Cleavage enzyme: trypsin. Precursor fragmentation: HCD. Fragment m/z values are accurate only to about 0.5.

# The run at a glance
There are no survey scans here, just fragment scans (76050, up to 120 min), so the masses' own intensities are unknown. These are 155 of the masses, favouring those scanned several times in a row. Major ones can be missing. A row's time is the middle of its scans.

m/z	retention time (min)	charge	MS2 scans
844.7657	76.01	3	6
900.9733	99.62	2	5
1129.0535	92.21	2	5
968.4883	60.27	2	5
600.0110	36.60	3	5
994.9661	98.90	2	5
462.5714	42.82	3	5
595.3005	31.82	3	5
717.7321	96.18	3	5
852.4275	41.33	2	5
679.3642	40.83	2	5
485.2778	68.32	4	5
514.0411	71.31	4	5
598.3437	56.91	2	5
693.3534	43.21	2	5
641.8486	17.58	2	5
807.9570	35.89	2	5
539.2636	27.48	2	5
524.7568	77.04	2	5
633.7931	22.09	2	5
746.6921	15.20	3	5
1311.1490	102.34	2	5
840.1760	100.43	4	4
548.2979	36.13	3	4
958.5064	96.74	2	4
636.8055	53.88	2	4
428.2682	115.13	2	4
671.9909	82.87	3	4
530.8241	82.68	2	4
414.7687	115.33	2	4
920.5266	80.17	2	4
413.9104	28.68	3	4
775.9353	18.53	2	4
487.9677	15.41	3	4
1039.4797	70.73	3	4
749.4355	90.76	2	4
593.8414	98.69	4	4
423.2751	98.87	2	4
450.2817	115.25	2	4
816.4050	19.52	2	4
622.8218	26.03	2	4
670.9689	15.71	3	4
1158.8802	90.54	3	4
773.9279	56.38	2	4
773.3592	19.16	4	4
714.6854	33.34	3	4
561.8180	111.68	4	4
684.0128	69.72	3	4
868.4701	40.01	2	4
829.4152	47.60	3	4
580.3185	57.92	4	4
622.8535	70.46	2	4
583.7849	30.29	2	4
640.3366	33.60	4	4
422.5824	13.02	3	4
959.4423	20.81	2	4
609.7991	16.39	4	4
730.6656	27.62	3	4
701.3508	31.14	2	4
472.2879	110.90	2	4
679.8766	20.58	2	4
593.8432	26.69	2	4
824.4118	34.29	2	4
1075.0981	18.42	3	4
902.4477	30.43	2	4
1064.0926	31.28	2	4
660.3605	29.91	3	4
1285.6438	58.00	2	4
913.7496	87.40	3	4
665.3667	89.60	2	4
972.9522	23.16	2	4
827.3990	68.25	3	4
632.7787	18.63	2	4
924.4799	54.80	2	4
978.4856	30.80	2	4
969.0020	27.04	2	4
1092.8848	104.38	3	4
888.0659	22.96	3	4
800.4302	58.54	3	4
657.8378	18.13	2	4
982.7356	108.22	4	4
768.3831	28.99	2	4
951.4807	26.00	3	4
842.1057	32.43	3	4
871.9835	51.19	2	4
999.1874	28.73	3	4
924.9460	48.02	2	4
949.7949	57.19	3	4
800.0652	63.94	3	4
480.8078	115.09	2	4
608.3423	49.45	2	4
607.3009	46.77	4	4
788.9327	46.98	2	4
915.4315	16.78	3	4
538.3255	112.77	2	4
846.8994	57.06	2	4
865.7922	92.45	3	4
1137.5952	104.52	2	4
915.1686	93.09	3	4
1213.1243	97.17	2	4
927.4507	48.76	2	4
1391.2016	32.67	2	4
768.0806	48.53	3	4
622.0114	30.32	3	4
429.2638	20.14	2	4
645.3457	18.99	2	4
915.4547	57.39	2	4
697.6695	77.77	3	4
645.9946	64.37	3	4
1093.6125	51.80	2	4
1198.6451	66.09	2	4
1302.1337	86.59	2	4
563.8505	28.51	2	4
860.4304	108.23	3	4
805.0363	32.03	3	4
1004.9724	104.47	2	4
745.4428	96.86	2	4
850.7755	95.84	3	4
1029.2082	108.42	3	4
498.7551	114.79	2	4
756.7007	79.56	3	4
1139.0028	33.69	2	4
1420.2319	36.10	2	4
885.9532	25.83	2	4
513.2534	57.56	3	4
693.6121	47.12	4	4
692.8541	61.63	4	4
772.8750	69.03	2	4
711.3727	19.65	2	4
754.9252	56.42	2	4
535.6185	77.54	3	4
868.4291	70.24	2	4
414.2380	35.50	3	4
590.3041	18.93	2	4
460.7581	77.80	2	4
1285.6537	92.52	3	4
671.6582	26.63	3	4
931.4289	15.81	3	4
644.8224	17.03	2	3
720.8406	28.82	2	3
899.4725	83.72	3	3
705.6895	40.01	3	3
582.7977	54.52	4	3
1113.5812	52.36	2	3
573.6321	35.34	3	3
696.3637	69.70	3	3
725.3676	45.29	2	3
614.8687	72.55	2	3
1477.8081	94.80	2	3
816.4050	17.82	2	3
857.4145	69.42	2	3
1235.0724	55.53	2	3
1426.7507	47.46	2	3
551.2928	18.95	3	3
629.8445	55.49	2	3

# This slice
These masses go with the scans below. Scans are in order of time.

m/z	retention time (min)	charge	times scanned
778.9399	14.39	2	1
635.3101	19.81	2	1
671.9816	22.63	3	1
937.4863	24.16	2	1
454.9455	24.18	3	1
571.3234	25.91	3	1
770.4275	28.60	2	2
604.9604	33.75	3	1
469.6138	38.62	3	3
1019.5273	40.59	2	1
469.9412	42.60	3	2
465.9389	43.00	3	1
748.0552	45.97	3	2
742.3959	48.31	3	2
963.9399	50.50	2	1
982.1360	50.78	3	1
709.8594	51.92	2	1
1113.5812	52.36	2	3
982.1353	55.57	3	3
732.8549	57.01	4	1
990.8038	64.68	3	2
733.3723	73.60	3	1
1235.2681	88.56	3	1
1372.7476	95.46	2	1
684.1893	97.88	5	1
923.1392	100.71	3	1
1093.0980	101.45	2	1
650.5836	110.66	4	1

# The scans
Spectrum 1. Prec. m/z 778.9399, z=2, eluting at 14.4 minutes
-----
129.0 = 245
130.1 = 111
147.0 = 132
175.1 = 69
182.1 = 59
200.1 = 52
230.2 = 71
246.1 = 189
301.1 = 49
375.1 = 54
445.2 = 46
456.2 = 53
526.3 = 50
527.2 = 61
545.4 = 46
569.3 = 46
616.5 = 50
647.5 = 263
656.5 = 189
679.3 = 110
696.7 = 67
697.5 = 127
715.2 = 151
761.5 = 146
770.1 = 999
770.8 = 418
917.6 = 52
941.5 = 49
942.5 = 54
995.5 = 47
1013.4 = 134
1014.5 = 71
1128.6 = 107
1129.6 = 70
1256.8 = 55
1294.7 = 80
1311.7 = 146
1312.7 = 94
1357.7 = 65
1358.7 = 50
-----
Possible identities:
* QATKDAGRIAGLEVK [high, 99%]
Fragment assignments:
- 147.0: y1
- 246.1: y2
- 375.1: y3
- 545.4: y5
- 616.5: y6
- 942.5: y9
- 1013.4: y10
- 1128.6: y11
- 1357.7: y13
- 679.3: y13²⁺
- 715.2: y14²⁺
- 200.1: b2
- 301.1: b3
- 941.5: b9
- 1311.7: b13
- 656.5: b13²⁺
- 129.0: y1-H2O
- 182.1: b2-H2O
- 1294.7: b13-NH3
- 770.1: p-H2O²⁺
- 770.8: p-NH3²⁺
- 1014.5: y10+i
- 1129.6: y11+i
- 1312.7: b13+i
- 1358.7: y13+i

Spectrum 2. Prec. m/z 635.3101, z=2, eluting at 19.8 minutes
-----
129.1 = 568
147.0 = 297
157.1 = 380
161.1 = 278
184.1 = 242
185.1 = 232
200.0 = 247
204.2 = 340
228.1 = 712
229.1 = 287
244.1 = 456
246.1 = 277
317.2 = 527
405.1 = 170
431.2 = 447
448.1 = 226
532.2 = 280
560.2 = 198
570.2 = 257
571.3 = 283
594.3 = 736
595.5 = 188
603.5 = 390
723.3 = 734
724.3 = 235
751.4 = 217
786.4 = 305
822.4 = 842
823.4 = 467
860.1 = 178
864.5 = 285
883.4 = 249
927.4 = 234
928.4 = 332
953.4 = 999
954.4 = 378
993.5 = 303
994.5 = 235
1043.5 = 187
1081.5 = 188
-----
Possible identities:
* TSQMVEYGQVK [high, 99%]
Fragment assignments:
- 147.0: y1
- 246.1: y2
- 431.2: y4
- 594.3: y5
- 723.3: y6
- 822.4: y7
- 953.4: y8
- 1081.5: y9
- 317.2: b3
- 448.1: b4
- 129.1: y1-H2O
- 228.1: y2-H2O
- 532.2: y9-H2O²⁺
- 161.1: a2
- 595.5: y5+i
- 724.3: y6+i
- 823.4: y7+i
- 954.4: y8+i

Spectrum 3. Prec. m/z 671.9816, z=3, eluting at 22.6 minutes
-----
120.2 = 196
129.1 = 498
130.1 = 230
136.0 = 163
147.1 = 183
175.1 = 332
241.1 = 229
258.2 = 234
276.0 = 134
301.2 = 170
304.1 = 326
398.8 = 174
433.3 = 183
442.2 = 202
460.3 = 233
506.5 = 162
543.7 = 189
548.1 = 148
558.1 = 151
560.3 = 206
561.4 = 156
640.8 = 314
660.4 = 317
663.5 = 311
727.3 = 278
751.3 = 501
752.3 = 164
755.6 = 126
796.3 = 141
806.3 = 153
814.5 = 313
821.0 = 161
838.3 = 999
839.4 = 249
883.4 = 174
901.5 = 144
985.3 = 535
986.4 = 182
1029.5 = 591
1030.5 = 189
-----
Possible identities:
* TRPTTLGSSQFSGSGMDER [high, 99%]
Fragment assignments:
- 175.1: y1
- 304.1: y2
- 751.3: y7
- 838.3: y8
- 985.3: y9
- 258.2: b2
- 727.3: b7
- 814.5: b8
- 901.5: b9
- 1029.5: b10
- 241.1: b2-NH3
- 883.4: b9-H2O
- 442.2: b9-H2O²⁺
- 506.5: b10-H2O²⁺
- 120.2: imm F
- 752.3: y7+i
- 839.4: y8+i
- 986.4: y9+i
- 1030.5: b10+i

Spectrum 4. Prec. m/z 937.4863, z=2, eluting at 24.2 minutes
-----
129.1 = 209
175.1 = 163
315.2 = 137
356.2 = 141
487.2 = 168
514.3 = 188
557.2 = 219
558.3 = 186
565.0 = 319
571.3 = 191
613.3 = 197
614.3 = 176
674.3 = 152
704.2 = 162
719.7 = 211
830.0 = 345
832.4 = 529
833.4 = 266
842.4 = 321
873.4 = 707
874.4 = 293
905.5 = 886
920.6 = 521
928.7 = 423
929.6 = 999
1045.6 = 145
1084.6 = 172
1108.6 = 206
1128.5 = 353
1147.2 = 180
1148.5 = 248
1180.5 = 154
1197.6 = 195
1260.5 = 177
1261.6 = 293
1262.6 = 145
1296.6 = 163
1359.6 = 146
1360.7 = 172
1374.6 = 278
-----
Possible identities:
* LSNAQVIDVTKM[+15.9949]PNNGR selected as M+1 [high, 98%]
Fragment assignments:
- 175.1: y1
- 557.2: y5
- 704.2: y6
- 832.4: y7
- 1260.5: y11
- 1359.6: y12
- 315.2: b3
- 514.3: b5
- 613.3: b6
- 833.4: y7+i

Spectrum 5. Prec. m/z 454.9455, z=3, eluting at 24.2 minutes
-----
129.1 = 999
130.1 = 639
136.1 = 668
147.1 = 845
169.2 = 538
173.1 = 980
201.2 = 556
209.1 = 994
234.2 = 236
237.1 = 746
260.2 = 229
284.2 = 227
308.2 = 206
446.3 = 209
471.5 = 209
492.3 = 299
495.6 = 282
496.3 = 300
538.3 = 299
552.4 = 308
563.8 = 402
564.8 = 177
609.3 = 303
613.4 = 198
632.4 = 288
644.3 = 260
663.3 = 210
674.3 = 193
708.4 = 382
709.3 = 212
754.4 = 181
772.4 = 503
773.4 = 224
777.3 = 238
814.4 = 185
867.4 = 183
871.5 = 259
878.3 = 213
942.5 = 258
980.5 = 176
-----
Possible identities:
* HVALAVGGREILK [high, 99%]
Fragment assignments:
- 147.1: y1
- 260.2: y2
- 772.4: y7
- 871.5: y8
- 942.5: y9
- 563.8: y11²⁺
- 613.4: y12²⁺
- 237.1: b2
- 308.2: b3
- 492.3: b5
- 495.6: b10²⁺
- 552.4: b11²⁺
- 609.3: b12²⁺
- 129.1: y1-H2O
- 209.1: a2
- 773.4: y7+i

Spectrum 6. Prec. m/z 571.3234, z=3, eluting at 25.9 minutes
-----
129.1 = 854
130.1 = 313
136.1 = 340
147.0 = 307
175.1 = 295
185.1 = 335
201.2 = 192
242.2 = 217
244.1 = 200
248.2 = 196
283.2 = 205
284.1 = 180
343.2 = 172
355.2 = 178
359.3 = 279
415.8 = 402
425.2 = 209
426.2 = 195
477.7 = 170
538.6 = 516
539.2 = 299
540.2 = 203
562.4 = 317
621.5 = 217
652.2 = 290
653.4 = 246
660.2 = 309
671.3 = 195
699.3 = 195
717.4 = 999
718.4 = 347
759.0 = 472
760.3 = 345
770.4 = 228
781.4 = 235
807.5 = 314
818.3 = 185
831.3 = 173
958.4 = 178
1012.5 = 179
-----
Possible identities: no peptide assigned

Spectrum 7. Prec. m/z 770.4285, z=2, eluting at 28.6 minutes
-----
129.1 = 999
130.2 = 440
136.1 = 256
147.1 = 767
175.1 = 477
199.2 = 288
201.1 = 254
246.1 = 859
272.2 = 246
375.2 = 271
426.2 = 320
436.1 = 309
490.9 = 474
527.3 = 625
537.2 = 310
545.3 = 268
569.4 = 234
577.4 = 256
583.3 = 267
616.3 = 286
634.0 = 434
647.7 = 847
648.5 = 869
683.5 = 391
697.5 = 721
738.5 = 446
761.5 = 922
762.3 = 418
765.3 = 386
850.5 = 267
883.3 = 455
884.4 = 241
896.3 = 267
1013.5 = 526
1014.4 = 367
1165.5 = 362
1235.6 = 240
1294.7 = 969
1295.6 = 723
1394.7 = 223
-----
Against scan 1, the neutral mass is about 17.02 Da lighter. The peaks in common include scan 1's y1, y2, y3, y5, y6 and y10. Moved by the same mass: that scan's b13 to 1294.7.
Possible identities:
* [-17.0265]-QATKDAGRIAGLEVK [fairly high, 90%]
Fragment assignments:
- 147.1: y1
- 246.1: y2
- 375.2: y3
- 545.3: y5
- 616.3: y6
- 1013.5: y10
- 527.3: b5
- 1165.5: b12
- 583.3: b12²⁺
- 1294.7: b13
- 697.5: b14²⁺
- 129.1: y1-H2O
- 761.5: p-H2O²⁺
- 1014.4: y10+i
- 1295.6: b13+i

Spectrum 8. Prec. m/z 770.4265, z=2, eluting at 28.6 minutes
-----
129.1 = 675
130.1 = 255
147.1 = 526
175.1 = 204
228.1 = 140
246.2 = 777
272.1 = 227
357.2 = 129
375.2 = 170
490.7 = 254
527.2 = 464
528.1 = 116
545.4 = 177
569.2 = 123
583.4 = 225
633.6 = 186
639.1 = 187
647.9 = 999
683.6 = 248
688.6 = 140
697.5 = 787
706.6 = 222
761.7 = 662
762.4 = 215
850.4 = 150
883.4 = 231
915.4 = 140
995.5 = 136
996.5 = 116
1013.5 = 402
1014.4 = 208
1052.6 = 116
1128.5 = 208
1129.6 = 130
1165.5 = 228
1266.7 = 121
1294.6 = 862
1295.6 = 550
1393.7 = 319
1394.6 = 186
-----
The same precursor as scan 7 and at about the same time. Recurring here: that scan's b12²⁺, b13, b14²⁺, y1, y2, y3, y5 and y10.
Possible identities:
* [-17.0265]-QATKDAGRIAGLEVK [high, 99%]
Fragment assignments:
- 147.1: y1
- 246.2: y2
- 375.2: y3
- 545.4: y5
- 1013.5: y10
- 1128.5: y11
- 527.2: b5
- 1052.6: b11
- 1165.5: b12
- 583.4: b12²⁺
- 1294.6: b13
- 647.9: b13²⁺
- 1393.7: b14
- 697.5: b14²⁺
- 129.1: y1-H2O
- 228.1: y2-H2O
- 357.2: y3-H2O
- 1266.7: a13
- 995.5: b10 or y10-H2O
- 761.7: p-H2O²⁺
- 762.4: p-NH3²⁺
- 528.1: b5+i
- 1014.4: y10+i
- 1129.6: y11+i
- 1295.6: b13+i
- 1394.6: b14+i

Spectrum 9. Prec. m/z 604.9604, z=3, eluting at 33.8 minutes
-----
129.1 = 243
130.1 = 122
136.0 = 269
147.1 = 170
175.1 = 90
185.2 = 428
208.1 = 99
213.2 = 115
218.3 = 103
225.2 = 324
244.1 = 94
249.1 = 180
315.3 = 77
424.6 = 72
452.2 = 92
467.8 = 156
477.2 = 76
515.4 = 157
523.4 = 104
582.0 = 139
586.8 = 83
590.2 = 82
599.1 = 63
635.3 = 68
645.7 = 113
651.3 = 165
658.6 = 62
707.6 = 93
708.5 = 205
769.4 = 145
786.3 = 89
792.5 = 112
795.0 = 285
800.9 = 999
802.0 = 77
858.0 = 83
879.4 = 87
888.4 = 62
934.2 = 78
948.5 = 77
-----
Possible identities:
* SHYRQFDLDQAFSAK [high, 99%]
Fragment assignments:
- 147.1: y1
- 218.3: y2
- 452.2: y4
- 523.4: y5
- 651.3: y6
- 879.4: y8
- 635.3: y11²⁺
- 795.0: y13²⁺
- 225.2: b2
- 934.2: b7
- 467.8: b7²⁺
- 582.0: b9²⁺
- 645.7: b10²⁺
- 129.1: y1-H2O
- 515.4: b8-H2O²⁺
- 599.1: p-H2O³⁺
- 136.0: imm Y

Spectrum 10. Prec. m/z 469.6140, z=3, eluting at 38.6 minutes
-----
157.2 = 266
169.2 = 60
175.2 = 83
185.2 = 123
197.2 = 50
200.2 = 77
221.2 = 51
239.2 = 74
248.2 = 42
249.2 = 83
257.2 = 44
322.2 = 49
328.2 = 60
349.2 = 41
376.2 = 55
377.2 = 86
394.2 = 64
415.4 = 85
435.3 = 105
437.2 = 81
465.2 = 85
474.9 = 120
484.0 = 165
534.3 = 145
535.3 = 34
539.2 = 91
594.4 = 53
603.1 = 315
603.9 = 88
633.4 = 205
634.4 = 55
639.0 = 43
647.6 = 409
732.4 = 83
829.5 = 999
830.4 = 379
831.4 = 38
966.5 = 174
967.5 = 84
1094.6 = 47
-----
Possible identities:
* LAQQHPVVVLFR [high, 99%]
Fragment assignments:
- 175.2: y1
- 322.2: y2
- 435.3: y3
- 534.3: y4
- 633.4: y5
- 732.4: y6
- 829.5: y7
- 415.4: y7²⁺
- 966.5: y8
- 484.0: y8²⁺
- 1094.6: y9
- 647.6: y11²⁺
- 185.2: b2
- 221.2: b4²⁺
- 437.2: b8²⁺
- 157.2: a2 or y1-H2O
- 535.3: y4+i
- 634.4: y5+i
- 830.4: y7+i
- 967.5: y8+i

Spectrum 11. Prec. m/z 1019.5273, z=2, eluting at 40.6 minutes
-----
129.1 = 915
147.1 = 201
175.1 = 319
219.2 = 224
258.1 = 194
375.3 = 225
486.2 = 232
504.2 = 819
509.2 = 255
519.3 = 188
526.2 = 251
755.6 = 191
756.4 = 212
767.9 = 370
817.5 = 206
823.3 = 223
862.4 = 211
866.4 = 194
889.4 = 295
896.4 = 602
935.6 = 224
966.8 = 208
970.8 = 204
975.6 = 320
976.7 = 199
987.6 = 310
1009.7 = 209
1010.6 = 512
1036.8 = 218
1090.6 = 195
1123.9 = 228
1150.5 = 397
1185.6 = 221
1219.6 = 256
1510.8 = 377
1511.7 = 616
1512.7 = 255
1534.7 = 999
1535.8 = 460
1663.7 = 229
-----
Possible identities:
* FVKEPAFEDITLESERK [high, 99%]
Fragment assignments:
- 147.1: y1
- 519.3: y4
- 862.4: y7
- 975.6: y8
- 1090.6: y9
- 1219.6: y10
- 1534.7: y13
- 767.9: y13²⁺
- 1663.7: y14
- 896.4: y15²⁺
- 375.3: b3
- 504.2: b4
- 129.1: y1-H2O
- 486.2: b4-H2O
- 219.2: a2
- 1010.6: p-H2O²⁺
- 976.7: y8+i
- 1535.8: y13+i

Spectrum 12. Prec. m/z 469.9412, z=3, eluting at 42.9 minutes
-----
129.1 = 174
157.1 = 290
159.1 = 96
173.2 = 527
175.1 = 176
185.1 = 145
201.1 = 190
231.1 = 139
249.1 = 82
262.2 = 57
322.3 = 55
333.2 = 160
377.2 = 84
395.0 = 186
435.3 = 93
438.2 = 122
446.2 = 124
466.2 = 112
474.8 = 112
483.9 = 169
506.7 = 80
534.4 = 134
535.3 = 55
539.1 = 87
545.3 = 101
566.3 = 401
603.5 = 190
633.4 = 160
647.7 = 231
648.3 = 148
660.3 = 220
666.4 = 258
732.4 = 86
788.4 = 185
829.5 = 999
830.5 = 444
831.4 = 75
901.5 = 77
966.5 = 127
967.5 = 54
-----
Compared with scan 10, the neutral mass is about 0.98 Da heavier. Recurring here: scan 10's y3, y4, y5, y6, y7, y8, y8²⁺ and y11²⁺.
Possible identities:
* LAQ[+0.9840]QHPVVVLFR [low, 50%]
* LAQQ[+0.9840]HPVVVLFR [low, 45%]
The fragments leave the site open.
Fragment assignments for the leading candidate:
- 175.1: y1
- 322.3: y2
- 435.3: y3
- 534.4: y4
- 633.4: y5
- 732.4: y6
- 829.5: y7
- 966.5: y8
- 483.9: y8²⁺
- 647.7: y11²⁺
- 185.1: b2
- 438.2: b8²⁺
- 157.1: a2 or y1-H2O
- 535.3: y4+i
- 830.5: y7+i
- 967.5: y8+i

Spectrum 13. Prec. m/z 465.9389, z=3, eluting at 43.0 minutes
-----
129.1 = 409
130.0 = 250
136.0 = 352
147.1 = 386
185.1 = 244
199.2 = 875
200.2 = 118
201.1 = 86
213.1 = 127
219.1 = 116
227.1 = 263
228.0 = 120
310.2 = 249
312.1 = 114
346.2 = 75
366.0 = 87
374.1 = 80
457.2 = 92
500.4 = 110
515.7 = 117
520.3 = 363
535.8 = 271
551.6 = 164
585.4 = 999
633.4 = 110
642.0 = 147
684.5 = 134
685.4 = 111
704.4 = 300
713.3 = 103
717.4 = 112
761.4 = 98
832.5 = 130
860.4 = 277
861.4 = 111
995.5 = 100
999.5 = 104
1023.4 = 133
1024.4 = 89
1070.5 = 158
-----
Possible identities:
* LIVATDRGIFYK [high, 99%]
Fragment assignments:
- 147.1: y1
- 310.2: y2
- 457.2: y3
- 999.5: y8
- 500.4: y8²⁺
- 1070.5: y9
- 535.8: y9²⁺
- 585.4: y10²⁺
- 642.0: y11²⁺
- 227.1: b2
- 129.1: y1-H2O
- 199.2: a2
- 136.0: imm Y

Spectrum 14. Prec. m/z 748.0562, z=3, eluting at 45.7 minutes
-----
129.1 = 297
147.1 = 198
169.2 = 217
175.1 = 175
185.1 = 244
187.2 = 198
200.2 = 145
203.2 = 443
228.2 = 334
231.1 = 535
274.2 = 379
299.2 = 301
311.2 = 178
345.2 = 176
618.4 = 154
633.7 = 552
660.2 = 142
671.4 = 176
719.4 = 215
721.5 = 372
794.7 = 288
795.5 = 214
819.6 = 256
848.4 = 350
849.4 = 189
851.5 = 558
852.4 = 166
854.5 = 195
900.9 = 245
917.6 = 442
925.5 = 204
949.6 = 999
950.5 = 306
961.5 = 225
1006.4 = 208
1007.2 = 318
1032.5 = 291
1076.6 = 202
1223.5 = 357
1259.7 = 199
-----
Possible identities:
* TENPVIM[+15.9949]GLSSQN[+0.9840]GQLRGPVK [fairly high, 85%]
* TENPVIM[+15.9949]GLSSQ[+0.9840]NGQLRGPVK [very low, 10%]
The fragments leave the site open.
Fragment assignments for the leading candidate:
- 147.1: y1
- 854.5: y8
- 721.5: y14²⁺
- 794.7: y15²⁺
- 851.5: y16²⁺
- 900.9: y17²⁺
- 949.6: y18²⁺
- 633.7: y18³⁺
- 1006.4: y19²⁺
- 671.4: y19³⁺
- 231.1: b2
- 345.2: b3
- 129.1: y1-H2O
- 228.2: y2-H2O
- 203.2: a2

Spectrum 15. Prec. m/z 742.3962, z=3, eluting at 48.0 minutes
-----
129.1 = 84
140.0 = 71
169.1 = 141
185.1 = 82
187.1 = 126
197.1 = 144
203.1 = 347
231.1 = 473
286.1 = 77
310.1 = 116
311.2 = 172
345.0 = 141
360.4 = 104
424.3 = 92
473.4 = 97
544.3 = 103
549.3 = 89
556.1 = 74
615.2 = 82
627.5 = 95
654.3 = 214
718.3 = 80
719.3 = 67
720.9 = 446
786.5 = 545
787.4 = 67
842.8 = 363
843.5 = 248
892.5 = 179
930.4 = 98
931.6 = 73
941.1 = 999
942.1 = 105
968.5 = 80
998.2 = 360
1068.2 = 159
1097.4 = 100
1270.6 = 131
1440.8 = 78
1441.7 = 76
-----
Relative to scan 14, this peptide measures about 16.98 Da lighter. Shared peaks include that scan's b2 and b3. Moved by the same mass, divided by the ion's charge: scan 14's y15²⁺ to 786.5, y16²⁺ to 842.8, y17²⁺ to 892.5, y18²⁺ to 941.1, y19²⁺ to 998.2.
Possible identities:
* TENPVIMGLSSQNGQLRGPVK [high, 99%]
Fragment assignments:
- 968.5: y9
- 549.3: y10²⁺
- 1270.6: y12
- 1440.8: y14
- 720.9: y14²⁺
- 786.5: y15²⁺
- 842.8: y16²⁺
- 892.5: y17²⁺
- 941.1: y18²⁺
- 998.2: y19²⁺
- 231.1: b2
- 345.0: b3
- 654.3: b6
- 129.1: y1-H2O
- 203.1: a2
- 424.3: y12³⁺ or b4-H2O
- 1441.7: y14+i

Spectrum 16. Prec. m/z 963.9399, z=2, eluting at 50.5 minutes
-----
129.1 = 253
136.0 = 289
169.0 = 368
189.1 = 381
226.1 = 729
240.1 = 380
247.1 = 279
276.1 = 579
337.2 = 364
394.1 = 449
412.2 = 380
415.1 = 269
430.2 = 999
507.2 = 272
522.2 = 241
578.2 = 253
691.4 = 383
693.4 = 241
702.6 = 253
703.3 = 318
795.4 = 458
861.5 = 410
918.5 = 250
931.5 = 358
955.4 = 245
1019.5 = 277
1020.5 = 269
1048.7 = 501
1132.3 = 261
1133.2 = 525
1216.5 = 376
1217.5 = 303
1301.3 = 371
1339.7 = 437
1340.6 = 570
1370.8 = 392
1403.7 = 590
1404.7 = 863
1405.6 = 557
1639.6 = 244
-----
Possible identities:
* ADIDYNTSEAHTTYGVIG [fairly high, 90%]
Fragment assignments:
- 189.1: y2
- 918.5: y9
- 415.1: b4
- 578.2: b5
- 1639.6: b15
- 693.4: y7-NH3
- 169.0: b2-H2O
- 136.0: imm Y

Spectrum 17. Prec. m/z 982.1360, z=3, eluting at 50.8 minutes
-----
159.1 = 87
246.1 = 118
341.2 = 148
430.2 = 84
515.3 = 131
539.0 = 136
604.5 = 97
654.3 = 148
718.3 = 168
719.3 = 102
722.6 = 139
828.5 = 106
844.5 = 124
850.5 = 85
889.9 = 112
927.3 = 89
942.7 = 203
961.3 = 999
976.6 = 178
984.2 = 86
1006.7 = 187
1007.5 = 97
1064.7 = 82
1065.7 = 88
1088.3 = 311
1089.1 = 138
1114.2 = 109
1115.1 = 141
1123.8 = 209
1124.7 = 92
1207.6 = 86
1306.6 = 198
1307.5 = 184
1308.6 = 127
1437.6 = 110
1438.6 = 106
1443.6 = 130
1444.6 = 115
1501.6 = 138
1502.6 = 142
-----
Possible identities:
* MRHYEIVFMVHPDQSEQVPGM[+15.9949]IER [fairly high, 90%]
Fragment assignments:
- 718.3: y6
- 1501.6: y13
- 539.0: b8²⁺
- 1207.6: b9
- 604.5: b9²⁺
- 1306.6: b10
- 654.3: b10²⁺
- 1443.6: b11
- 722.6: b11²⁺
- 828.5: b13²⁺
- 1064.7: b17²⁺
- 1114.2: b18²⁺
- 719.3: y6+i
- 1307.5: b10+i
- 1444.6: b11+i
- 1502.6: y13+i

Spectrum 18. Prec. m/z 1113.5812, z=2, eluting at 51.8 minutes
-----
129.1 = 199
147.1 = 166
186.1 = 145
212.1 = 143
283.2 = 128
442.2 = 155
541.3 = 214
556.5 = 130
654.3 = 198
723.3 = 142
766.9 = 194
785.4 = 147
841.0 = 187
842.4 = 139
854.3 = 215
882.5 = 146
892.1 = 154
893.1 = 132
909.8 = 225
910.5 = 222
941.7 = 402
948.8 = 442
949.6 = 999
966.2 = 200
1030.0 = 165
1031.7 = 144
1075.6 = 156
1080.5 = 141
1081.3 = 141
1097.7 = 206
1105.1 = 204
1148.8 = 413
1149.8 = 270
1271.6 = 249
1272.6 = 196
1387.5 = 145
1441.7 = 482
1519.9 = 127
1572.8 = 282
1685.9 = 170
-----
Possible identities:
* TENPVIMGLSSQN[+0.9840]GQLRGPVK [fairly high, 90%]
* TENPVIMGLSSQ[+0.9840]NGQLRGPVK [very low, 5%]
The fragments leave the site open.
Fragment assignments for the leading candidate:
- 147.1: y1
- 556.5: y5
- 1097.7: y10
- 1271.6: y12
- 1441.7: y14
- 1572.8: y15
- 1685.9: y16
- 941.7: y18²⁺
- 442.2: b4
- 541.3: b5
- 654.3: b6
- 785.4: b7
- 842.4: b8
- 129.1: y1-H2O
- 1080.5: y10-NH3
- 1272.6: y12+i

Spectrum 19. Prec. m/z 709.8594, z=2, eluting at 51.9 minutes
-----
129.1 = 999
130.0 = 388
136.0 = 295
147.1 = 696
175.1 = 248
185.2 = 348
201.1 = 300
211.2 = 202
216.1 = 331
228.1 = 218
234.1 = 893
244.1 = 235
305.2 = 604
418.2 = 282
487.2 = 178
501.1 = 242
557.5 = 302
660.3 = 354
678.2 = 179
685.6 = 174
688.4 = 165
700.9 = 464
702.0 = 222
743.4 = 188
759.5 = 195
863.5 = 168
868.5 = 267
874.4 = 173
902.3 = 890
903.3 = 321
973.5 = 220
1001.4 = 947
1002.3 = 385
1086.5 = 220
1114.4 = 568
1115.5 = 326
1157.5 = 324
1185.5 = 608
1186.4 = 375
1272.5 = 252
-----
Possible identities:
* KLVESDSDVNANK [medium, 70%]
Fragment assignments:
- 147.1: y1
- 660.3: y6
- 557.5: b5
- 759.5: b7
- 874.4: b8
- 973.5: b9
- 487.2: b9²⁺
- 1272.5: b12
- 129.1: y1-H2O
- 244.1: y2-NH3
- 700.9: p-H2O²⁺

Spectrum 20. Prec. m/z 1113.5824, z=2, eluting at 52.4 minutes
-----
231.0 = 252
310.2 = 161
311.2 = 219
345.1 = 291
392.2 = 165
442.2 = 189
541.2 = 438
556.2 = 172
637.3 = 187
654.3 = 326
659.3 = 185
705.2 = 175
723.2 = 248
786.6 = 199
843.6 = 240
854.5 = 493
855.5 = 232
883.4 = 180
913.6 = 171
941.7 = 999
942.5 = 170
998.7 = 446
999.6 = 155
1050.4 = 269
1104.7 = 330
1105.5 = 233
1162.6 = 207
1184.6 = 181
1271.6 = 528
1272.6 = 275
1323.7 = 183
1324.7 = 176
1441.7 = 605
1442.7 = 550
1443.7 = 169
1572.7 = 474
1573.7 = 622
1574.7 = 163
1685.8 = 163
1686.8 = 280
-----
The same precursor as scan 18. Shared peaks include that scan's b5, b6, y5, y12, y14, y15, y16 and y18²⁺.
Possible identities:
* TENPVIMGLSSQN[+0.9840]GQLRGPVK [fairly high, 85%]
Fragment assignments:
- 556.2: y5
- 854.5: y8
- 1184.6: y11
- 1271.6: y12
- 1441.7: y14
- 1572.7: y15
- 1685.8: y16
- 843.6: y16²⁺
- 941.7: y18²⁺
- 998.7: y19²⁺
- 231.0: b2
- 345.1: b3
- 442.2: b4
- 541.2: b5
- 654.3: b6
- 942.5: b18²⁺
- 637.3: b6-NH3
- 1104.7: p-H2O²⁺
- 855.5: y8+i
- 1272.6: y12+i
- 1442.7: y14+i

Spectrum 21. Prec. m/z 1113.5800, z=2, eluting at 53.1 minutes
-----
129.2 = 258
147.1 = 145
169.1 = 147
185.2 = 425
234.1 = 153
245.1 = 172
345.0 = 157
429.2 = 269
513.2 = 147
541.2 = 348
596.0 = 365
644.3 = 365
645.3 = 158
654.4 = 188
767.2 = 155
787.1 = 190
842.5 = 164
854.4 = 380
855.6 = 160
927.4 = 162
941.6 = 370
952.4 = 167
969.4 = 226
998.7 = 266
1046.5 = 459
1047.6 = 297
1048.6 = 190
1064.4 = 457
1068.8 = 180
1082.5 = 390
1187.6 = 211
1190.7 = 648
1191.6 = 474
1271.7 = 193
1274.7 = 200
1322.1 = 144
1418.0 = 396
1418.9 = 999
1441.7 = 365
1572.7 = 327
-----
Same precursor as scan 18. The peaks in common include scan 18's b5, b6, b8, y1, y12, y14, y15 and y18²⁺.
Possible identities:
* TENPVIMGLSSQN[+0.9840]GQLRGPVK [fairly high, 90%]
* TENPVIMGLSSQNGQ[+0.9840]LRGPVK [very low, 5%]
The fragments leave the site open.
Fragment assignments for the leading candidate:
- 147.1: y1
- 854.4: y8
- 969.4: y9
- 1271.7: y12
- 1441.7: y14
- 1572.7: y15
- 787.1: y15²⁺
- 941.6: y18²⁺
- 998.7: y19²⁺
- 345.0: b3
- 541.2: b5
- 654.4: b6
- 842.5: b8
- 129.2: y1-H2O
- 952.4: y9-NH3
- 767.2: b7-H2O
- 513.2: a5
- 927.4: a9
- 855.6: y8+i

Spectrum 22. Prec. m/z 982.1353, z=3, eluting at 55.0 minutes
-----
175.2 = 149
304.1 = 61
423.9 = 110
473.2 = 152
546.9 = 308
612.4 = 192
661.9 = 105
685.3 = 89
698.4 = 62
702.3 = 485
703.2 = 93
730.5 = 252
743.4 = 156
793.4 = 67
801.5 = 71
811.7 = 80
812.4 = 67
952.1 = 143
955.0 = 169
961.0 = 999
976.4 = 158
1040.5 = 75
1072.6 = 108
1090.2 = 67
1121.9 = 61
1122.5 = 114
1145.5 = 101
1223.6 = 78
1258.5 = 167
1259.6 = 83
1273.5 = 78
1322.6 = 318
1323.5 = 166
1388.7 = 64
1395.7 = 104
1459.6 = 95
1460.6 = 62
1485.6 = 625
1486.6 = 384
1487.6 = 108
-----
Possible identities:
* M[+15.9949]RHYEIVFMVHPDQSEQVPGMIER [high, 98%]
Fragment assignments:
- 175.2: y1
- 702.3: y6
- 801.5: y7
- 1145.5: y10
- 1273.5: y11
- 1388.7: y12
- 1485.6: y13
- 743.4: y13²⁺
- 811.7: y14²⁺
- 423.9: b6²⁺
- 473.2: b7²⁺
- 546.9: b8²⁺
- 1223.6: b9
- 612.4: b9²⁺
- 1322.6: b10
- 661.9: b10²⁺
- 1459.6: b11
- 730.5: b11²⁺
- 1072.6: b17²⁺
- 1121.9: b18²⁺
- 685.3: y6-NH3
- 1040.5: y9-H2O
- 976.4: p-H2O³⁺
- 703.2: y6+i
- 1323.5: b10+i
- 1460.6: b11+i
- 1486.6: y13+i

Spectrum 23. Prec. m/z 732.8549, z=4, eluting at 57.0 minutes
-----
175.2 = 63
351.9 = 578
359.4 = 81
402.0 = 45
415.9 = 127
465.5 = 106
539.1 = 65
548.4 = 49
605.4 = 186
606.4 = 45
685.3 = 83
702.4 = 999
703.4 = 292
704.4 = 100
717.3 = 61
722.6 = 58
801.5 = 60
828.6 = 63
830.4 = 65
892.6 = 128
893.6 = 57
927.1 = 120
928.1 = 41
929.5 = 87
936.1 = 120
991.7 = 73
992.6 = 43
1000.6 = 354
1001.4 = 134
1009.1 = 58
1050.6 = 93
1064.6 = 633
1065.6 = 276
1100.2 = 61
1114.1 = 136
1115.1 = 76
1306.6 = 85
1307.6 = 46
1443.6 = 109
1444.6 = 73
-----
Relative to scan 22, this peptide measures about 15.99 Da lighter. Recurring here: scan 22's y1, y6 and y7. Moved by the same mass, divided by the ion's charge: scan 22's b6²⁺ to 415.9, b8²⁺ to 539.1, b10 to 1306.6, b11 to 1443.6, b11²⁺ to 722.6.
Possible identities:
* MRHYEIVFMVHPDQSEQVPGMIER [high, 99%]
Fragment assignments:
- 175.2: y1
- 548.4: y4
- 605.4: y5
- 702.4: y6
- 351.9: y6²⁺
- 801.5: y7
- 717.3: b5
- 359.4: b5²⁺
- 830.4: b6
- 415.9: b6²⁺
- 539.1: b8²⁺
- 1306.6: b10
- 1443.6: b11
- 722.6: b11²⁺
- 828.6: b13²⁺
- 892.6: b14²⁺
- 936.1: b15²⁺
- 1064.6: b17²⁺
- 1114.1: b18²⁺
- 685.3: y6-NH3
- 465.5: b7²⁺ or y8²⁺
- 927.1: y16²⁺ or b15-H2O²⁺
- 929.5: y8 or b7
- 1000.6: y17²⁺ or b16²⁺
- 606.4: y5+i
- 703.4: y6+i
- 1307.6: b10+i
- 1444.6: b11+i

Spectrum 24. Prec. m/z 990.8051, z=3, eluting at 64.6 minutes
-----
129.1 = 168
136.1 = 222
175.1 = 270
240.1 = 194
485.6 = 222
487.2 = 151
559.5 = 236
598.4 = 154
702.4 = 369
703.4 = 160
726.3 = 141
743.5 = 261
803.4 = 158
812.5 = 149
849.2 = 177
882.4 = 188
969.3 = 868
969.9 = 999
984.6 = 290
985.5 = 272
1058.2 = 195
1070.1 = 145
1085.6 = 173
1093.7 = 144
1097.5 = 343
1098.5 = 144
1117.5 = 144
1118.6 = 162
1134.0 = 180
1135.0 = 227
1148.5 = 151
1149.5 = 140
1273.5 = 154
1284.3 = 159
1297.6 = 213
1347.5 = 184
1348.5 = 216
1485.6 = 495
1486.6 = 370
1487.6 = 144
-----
Against scan 23, this peptide measures about 42.00 Da heavier. The peaks in common include that scan's y1 and y6. Shifted by that mass, divided by the ion's charge: that scan's b10 to 1348.5, b13²⁺ to 849.2, b17²⁺ to 1085.6, b18²⁺ to 1135.0.
Possible identities:
* [+42.0106]-MRHYEIVFMVHPDQSEQVPGMIER [fairly high, 90%]
Fragment assignments:
- 175.1: y1
- 702.4: y6
- 1058.2: y9
- 1273.5: y11
- 1118.6: b8
- 559.5: b8²⁺
- 1348.5: b10
- 849.2: b13²⁺
- 1085.6: b17²⁺
- 1135.0: b18²⁺
- 1097.5: y19-H2O²⁺
- 743.5: y13²⁺ or b11²⁺
- 1485.6: y13 or b11
- 136.1: imm Y
- 703.4: y6+i

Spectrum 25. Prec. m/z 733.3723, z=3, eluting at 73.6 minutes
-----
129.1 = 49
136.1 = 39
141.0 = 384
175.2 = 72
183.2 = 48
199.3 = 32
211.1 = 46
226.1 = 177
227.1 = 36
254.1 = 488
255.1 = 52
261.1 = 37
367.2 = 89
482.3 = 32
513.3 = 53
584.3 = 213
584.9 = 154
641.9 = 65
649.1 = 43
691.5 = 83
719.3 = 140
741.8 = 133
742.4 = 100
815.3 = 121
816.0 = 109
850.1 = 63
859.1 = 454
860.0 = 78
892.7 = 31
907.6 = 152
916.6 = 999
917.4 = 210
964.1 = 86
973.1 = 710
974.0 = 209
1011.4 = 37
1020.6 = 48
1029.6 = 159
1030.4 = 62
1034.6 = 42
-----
Possible identities:
* [+43.0058]-PLLDSFTVDHTRMEAPAVR [medium, 75%]
Fragment assignments:
- 175.2: y1
- 513.3: y5
- 584.3: y10²⁺
- 641.9: y11²⁺
- 691.5: y12²⁺
- 741.8: y13²⁺
- 815.3: y14²⁺
- 859.1: y15²⁺
- 973.1: y17²⁺
- 649.1: y17³⁺
- 1029.6: y18²⁺
- 141.0: b1
- 254.1: b2
- 367.2: b3
- 482.3: b4
- 584.9: b10²⁺
- 850.1: y15-H2O²⁺
- 907.6: y16-H2O²⁺
- 964.1: y17-H2O²⁺
- 1020.6: y18-H2O²⁺
- 226.1: a2
- 916.6: y16²⁺ or b8

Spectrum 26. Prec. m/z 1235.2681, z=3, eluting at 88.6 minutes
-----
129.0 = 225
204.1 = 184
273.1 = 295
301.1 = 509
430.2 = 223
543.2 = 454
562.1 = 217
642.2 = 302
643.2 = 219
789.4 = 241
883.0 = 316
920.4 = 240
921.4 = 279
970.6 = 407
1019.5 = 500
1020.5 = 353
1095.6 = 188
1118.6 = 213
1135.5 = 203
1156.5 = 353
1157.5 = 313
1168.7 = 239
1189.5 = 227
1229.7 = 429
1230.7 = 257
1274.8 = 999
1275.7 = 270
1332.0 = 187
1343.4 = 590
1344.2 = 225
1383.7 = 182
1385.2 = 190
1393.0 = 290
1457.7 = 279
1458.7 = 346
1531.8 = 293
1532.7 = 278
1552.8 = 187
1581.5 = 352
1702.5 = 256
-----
Possible identities:
* HYEIVFMVHPDQSEQVPGMIERYTAAITGAEGK [fairly high, 90%]
Fragment assignments:
- 204.1: y2
- 562.1: y6
- 883.0: y17²⁺
- 1168.7: y22²⁺
- 1274.8: y24²⁺
- 1343.4: y25²⁺
- 1393.0: y26²⁺
- 1531.8: y28²⁺
- 1581.5: y29²⁺
- 1702.5: y31²⁺
- 1135.5: y31³⁺
- 1189.5: y32³⁺
- 301.1: b2
- 430.2: b3
- 543.2: b4
- 642.2: b5
- 789.4: b6
- 920.4: b7
- 1019.5: b8
- 1156.5: b9
- 921.4: b15²⁺
- 970.6: b16²⁺
- 129.0: y1-H2O
- 1095.6: y21-H2O²⁺
- 1383.7: y26-H2O²⁺
- 273.1: a2
- 1020.5: b8+i
- 1157.5: b9+i

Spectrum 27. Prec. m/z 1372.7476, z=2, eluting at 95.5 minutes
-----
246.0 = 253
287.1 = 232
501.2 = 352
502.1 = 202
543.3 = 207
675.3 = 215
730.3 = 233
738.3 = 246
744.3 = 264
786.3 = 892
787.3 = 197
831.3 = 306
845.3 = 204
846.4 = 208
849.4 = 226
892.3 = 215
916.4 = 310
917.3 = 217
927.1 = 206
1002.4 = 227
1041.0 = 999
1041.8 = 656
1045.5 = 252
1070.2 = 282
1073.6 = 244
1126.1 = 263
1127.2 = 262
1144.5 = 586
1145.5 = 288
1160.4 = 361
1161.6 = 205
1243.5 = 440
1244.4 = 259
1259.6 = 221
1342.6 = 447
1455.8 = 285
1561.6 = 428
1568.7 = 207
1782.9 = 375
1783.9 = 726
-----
Possible identities:
* IFTEDGVSIPVTVIEVEAN[+0.9840]RVTQVK [medium, 75%]
* IFTEDGVSIPVTVIEVEANRVTQ[+0.9840]VK [very low, 15%]
The fragments leave the site open.
Fragment assignments for the leading candidate:
- 246.0: y2
- 730.3: y6
- 845.3: y7
- 916.4: y8
- 1045.5: y9
- 1144.5: y10
- 1782.9: y16
- 892.3: y16²⁺
- 1041.8: y19²⁺
- 1070.2: y20²⁺
- 849.4: b8
- 1259.6: b12
- 1568.7: y14-H2O
- 744.3: b7-H2O
- 831.3: b8-H2O
- 917.3: y8+i
- 1145.5: y10+i

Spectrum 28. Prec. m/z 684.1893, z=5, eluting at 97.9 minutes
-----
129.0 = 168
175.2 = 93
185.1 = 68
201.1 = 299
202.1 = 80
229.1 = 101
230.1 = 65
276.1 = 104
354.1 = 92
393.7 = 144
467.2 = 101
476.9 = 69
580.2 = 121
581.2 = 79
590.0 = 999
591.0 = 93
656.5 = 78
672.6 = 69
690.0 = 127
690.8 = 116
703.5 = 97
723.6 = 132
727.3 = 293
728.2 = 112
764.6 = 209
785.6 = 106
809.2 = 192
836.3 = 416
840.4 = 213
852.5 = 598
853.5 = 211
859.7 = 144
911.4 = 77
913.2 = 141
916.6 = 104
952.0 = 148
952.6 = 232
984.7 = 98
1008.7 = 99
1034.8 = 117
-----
Possible identities:
* TDHILFIASGAFQIAKPSDLIPELQGRLPIR [high, 99%]
Fragment assignments:
- 175.2: y1
- 952.6: y8
- 476.9: y8²⁺
- 590.0: y10²⁺
- 852.5: y15²⁺
- 916.6: y16²⁺
- 952.0: y17²⁺
- 1008.7: y18²⁺
- 764.6: y20³⁺
- 836.3: y23³⁺
- 354.1: b3
- 467.2: b4
- 580.2: b5
- 727.3: b6
- 840.4: b7
- 911.4: b8
- 728.2: b6+i

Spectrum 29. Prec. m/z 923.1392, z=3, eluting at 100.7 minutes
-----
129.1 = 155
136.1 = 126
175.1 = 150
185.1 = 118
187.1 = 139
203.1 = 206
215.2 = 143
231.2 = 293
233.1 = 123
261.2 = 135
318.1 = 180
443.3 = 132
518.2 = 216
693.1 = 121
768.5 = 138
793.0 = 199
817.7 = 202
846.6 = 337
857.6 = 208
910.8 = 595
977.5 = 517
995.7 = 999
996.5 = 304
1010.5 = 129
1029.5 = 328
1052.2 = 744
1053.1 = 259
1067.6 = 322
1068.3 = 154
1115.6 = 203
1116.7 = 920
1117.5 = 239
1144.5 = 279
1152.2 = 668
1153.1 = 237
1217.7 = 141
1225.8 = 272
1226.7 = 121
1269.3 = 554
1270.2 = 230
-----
Possible identities:
* TESFAQ[+0.9840]LFEESLKEIETRPGSIVR [fairly high, 95%]
Fragment assignments:
- 175.1: y1
- 443.3: y8²⁺
- 693.1: y12²⁺
- 793.0: y14²⁺
- 857.6: y15²⁺
- 995.7: y17²⁺
- 1052.2: y18²⁺
- 1116.7: y19²⁺
- 1152.2: y20²⁺
- 768.5: y20³⁺
- 1225.8: y21²⁺
- 817.7: y21³⁺
- 1269.3: y22²⁺
- 846.6: y22³⁺
- 231.2: b2
- 318.1: b3
- 233.1: b4²⁺
- 518.2: b5-H2O
- 203.1: a2

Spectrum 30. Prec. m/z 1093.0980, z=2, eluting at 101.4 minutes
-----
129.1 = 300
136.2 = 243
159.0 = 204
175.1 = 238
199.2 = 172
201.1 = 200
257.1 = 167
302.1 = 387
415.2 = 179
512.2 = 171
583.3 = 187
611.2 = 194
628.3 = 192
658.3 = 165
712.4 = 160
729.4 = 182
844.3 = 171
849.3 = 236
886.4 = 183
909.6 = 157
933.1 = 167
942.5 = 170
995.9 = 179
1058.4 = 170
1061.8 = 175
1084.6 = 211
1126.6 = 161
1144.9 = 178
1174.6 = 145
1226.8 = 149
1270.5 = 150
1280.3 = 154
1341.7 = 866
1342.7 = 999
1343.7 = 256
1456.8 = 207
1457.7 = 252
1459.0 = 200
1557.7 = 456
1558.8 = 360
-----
Possible identities:
* GLMLNVTDPASIESVLEKIR [fairly high, 90%]
Fragment assignments:
- 175.1: y1
- 658.3: y5
- 1456.8: y13
- 1557.7: y14
- 886.4: y16²⁺
- 942.5: y17²⁺
- 302.1: b3
- 415.2: b4
- 628.3: b6
- 729.4: b7
- 844.3: b8
- 512.2: b5-NH3
- 611.2: b6-NH3
- 712.4: b7-NH3
- 1341.7: y12 or b13
- 1558.8: y14+i

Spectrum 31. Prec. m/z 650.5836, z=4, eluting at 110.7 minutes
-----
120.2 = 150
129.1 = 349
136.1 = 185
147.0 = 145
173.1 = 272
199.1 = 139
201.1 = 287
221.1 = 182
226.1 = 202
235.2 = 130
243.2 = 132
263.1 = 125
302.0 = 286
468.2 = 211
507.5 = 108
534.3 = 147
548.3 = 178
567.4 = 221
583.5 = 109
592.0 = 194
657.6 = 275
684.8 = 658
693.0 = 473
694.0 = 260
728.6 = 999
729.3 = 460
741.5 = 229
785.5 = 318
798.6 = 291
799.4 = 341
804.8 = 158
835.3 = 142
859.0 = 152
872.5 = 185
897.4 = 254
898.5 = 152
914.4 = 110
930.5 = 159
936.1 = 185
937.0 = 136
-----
Possible identities:
* GMPQIEVTFDIDADGILHVSAKDK [fairly high, 90%]
Fragment assignments:
- 147.0: y1
- 548.3: y5
- 897.4: y8
- 534.3: y10²⁺
- 592.0: y11²⁺
- 684.8: y13²⁺
- 741.5: y14²⁺
- 872.5: y16²⁺
- 729.3: y20³⁺
- 804.8: y22³⁺
- 129.1: y1-H2O
- 120.2: imm F
- 898.5: y8+i

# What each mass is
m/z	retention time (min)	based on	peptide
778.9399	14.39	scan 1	QATKDAGRIAGLEVK
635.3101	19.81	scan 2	TSQMVEYGQVK
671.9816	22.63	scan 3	TRPTTLGSSQFSGSGMDER
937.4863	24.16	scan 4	LSNAQVIDVTKM[+15.9949]PNNGR selected as M+1
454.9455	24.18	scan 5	HVALAVGGREILK
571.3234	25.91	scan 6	not assigned
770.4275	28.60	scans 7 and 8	[-17.0265]-QATKDAGRIAGLEVK
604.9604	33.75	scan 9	SHYRQFDLDQAFSAK
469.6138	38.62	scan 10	LAQQHPVVVLFR
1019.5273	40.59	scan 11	FVKEPAFEDITLESERK
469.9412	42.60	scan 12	LAQ[+0.9840]QHPVVVLFR (site uncertain)
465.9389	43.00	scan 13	LIVATDRGIFYK
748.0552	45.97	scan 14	TENPVIM[+15.9949]GLSSQN[+0.9840]GQLRGPVK (site uncertain)
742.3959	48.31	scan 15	TENPVIMGLSSQNGQLRGPVK
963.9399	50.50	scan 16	ADIDYNTSEAHTTYGVIG
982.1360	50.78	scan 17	MRHYEIVFMVHPDQSEQVPGM[+15.9949]IER
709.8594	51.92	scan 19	KLVESDSDVNANK (uncertain)
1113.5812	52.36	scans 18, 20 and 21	TENPVIMGLSSQN[+0.9840]GQLRGPVK (site uncertain)
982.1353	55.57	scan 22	M[+15.9949]RHYEIVFMVHPDQSEQVPGMIER
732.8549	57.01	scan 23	MRHYEIVFMVHPDQSEQVPGMIER
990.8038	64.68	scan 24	[+42.0106]-MRHYEIVFMVHPDQSEQVPGMIER
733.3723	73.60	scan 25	[+43.0058]-PLLDSFTVDHTRMEAPAVR (uncertain)
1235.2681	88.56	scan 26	HYEIVFMVHPDQSEQVPGMIERYTAAITGAEGK
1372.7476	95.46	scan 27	IFTEDGVSIPVTVIEVEAN[+0.9840]RVTQVK (site uncertain)
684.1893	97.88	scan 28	TDHILFIASGAFQIAKPSDLIPELQGRLPIR
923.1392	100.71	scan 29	TESFAQ[+0.9840]LFEESLKEIETRPGSIVR
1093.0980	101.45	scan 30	GLMLNVTDPASIESVLEKIR
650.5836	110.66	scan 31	GMPQIEVTFDIDADGILHVSAKDK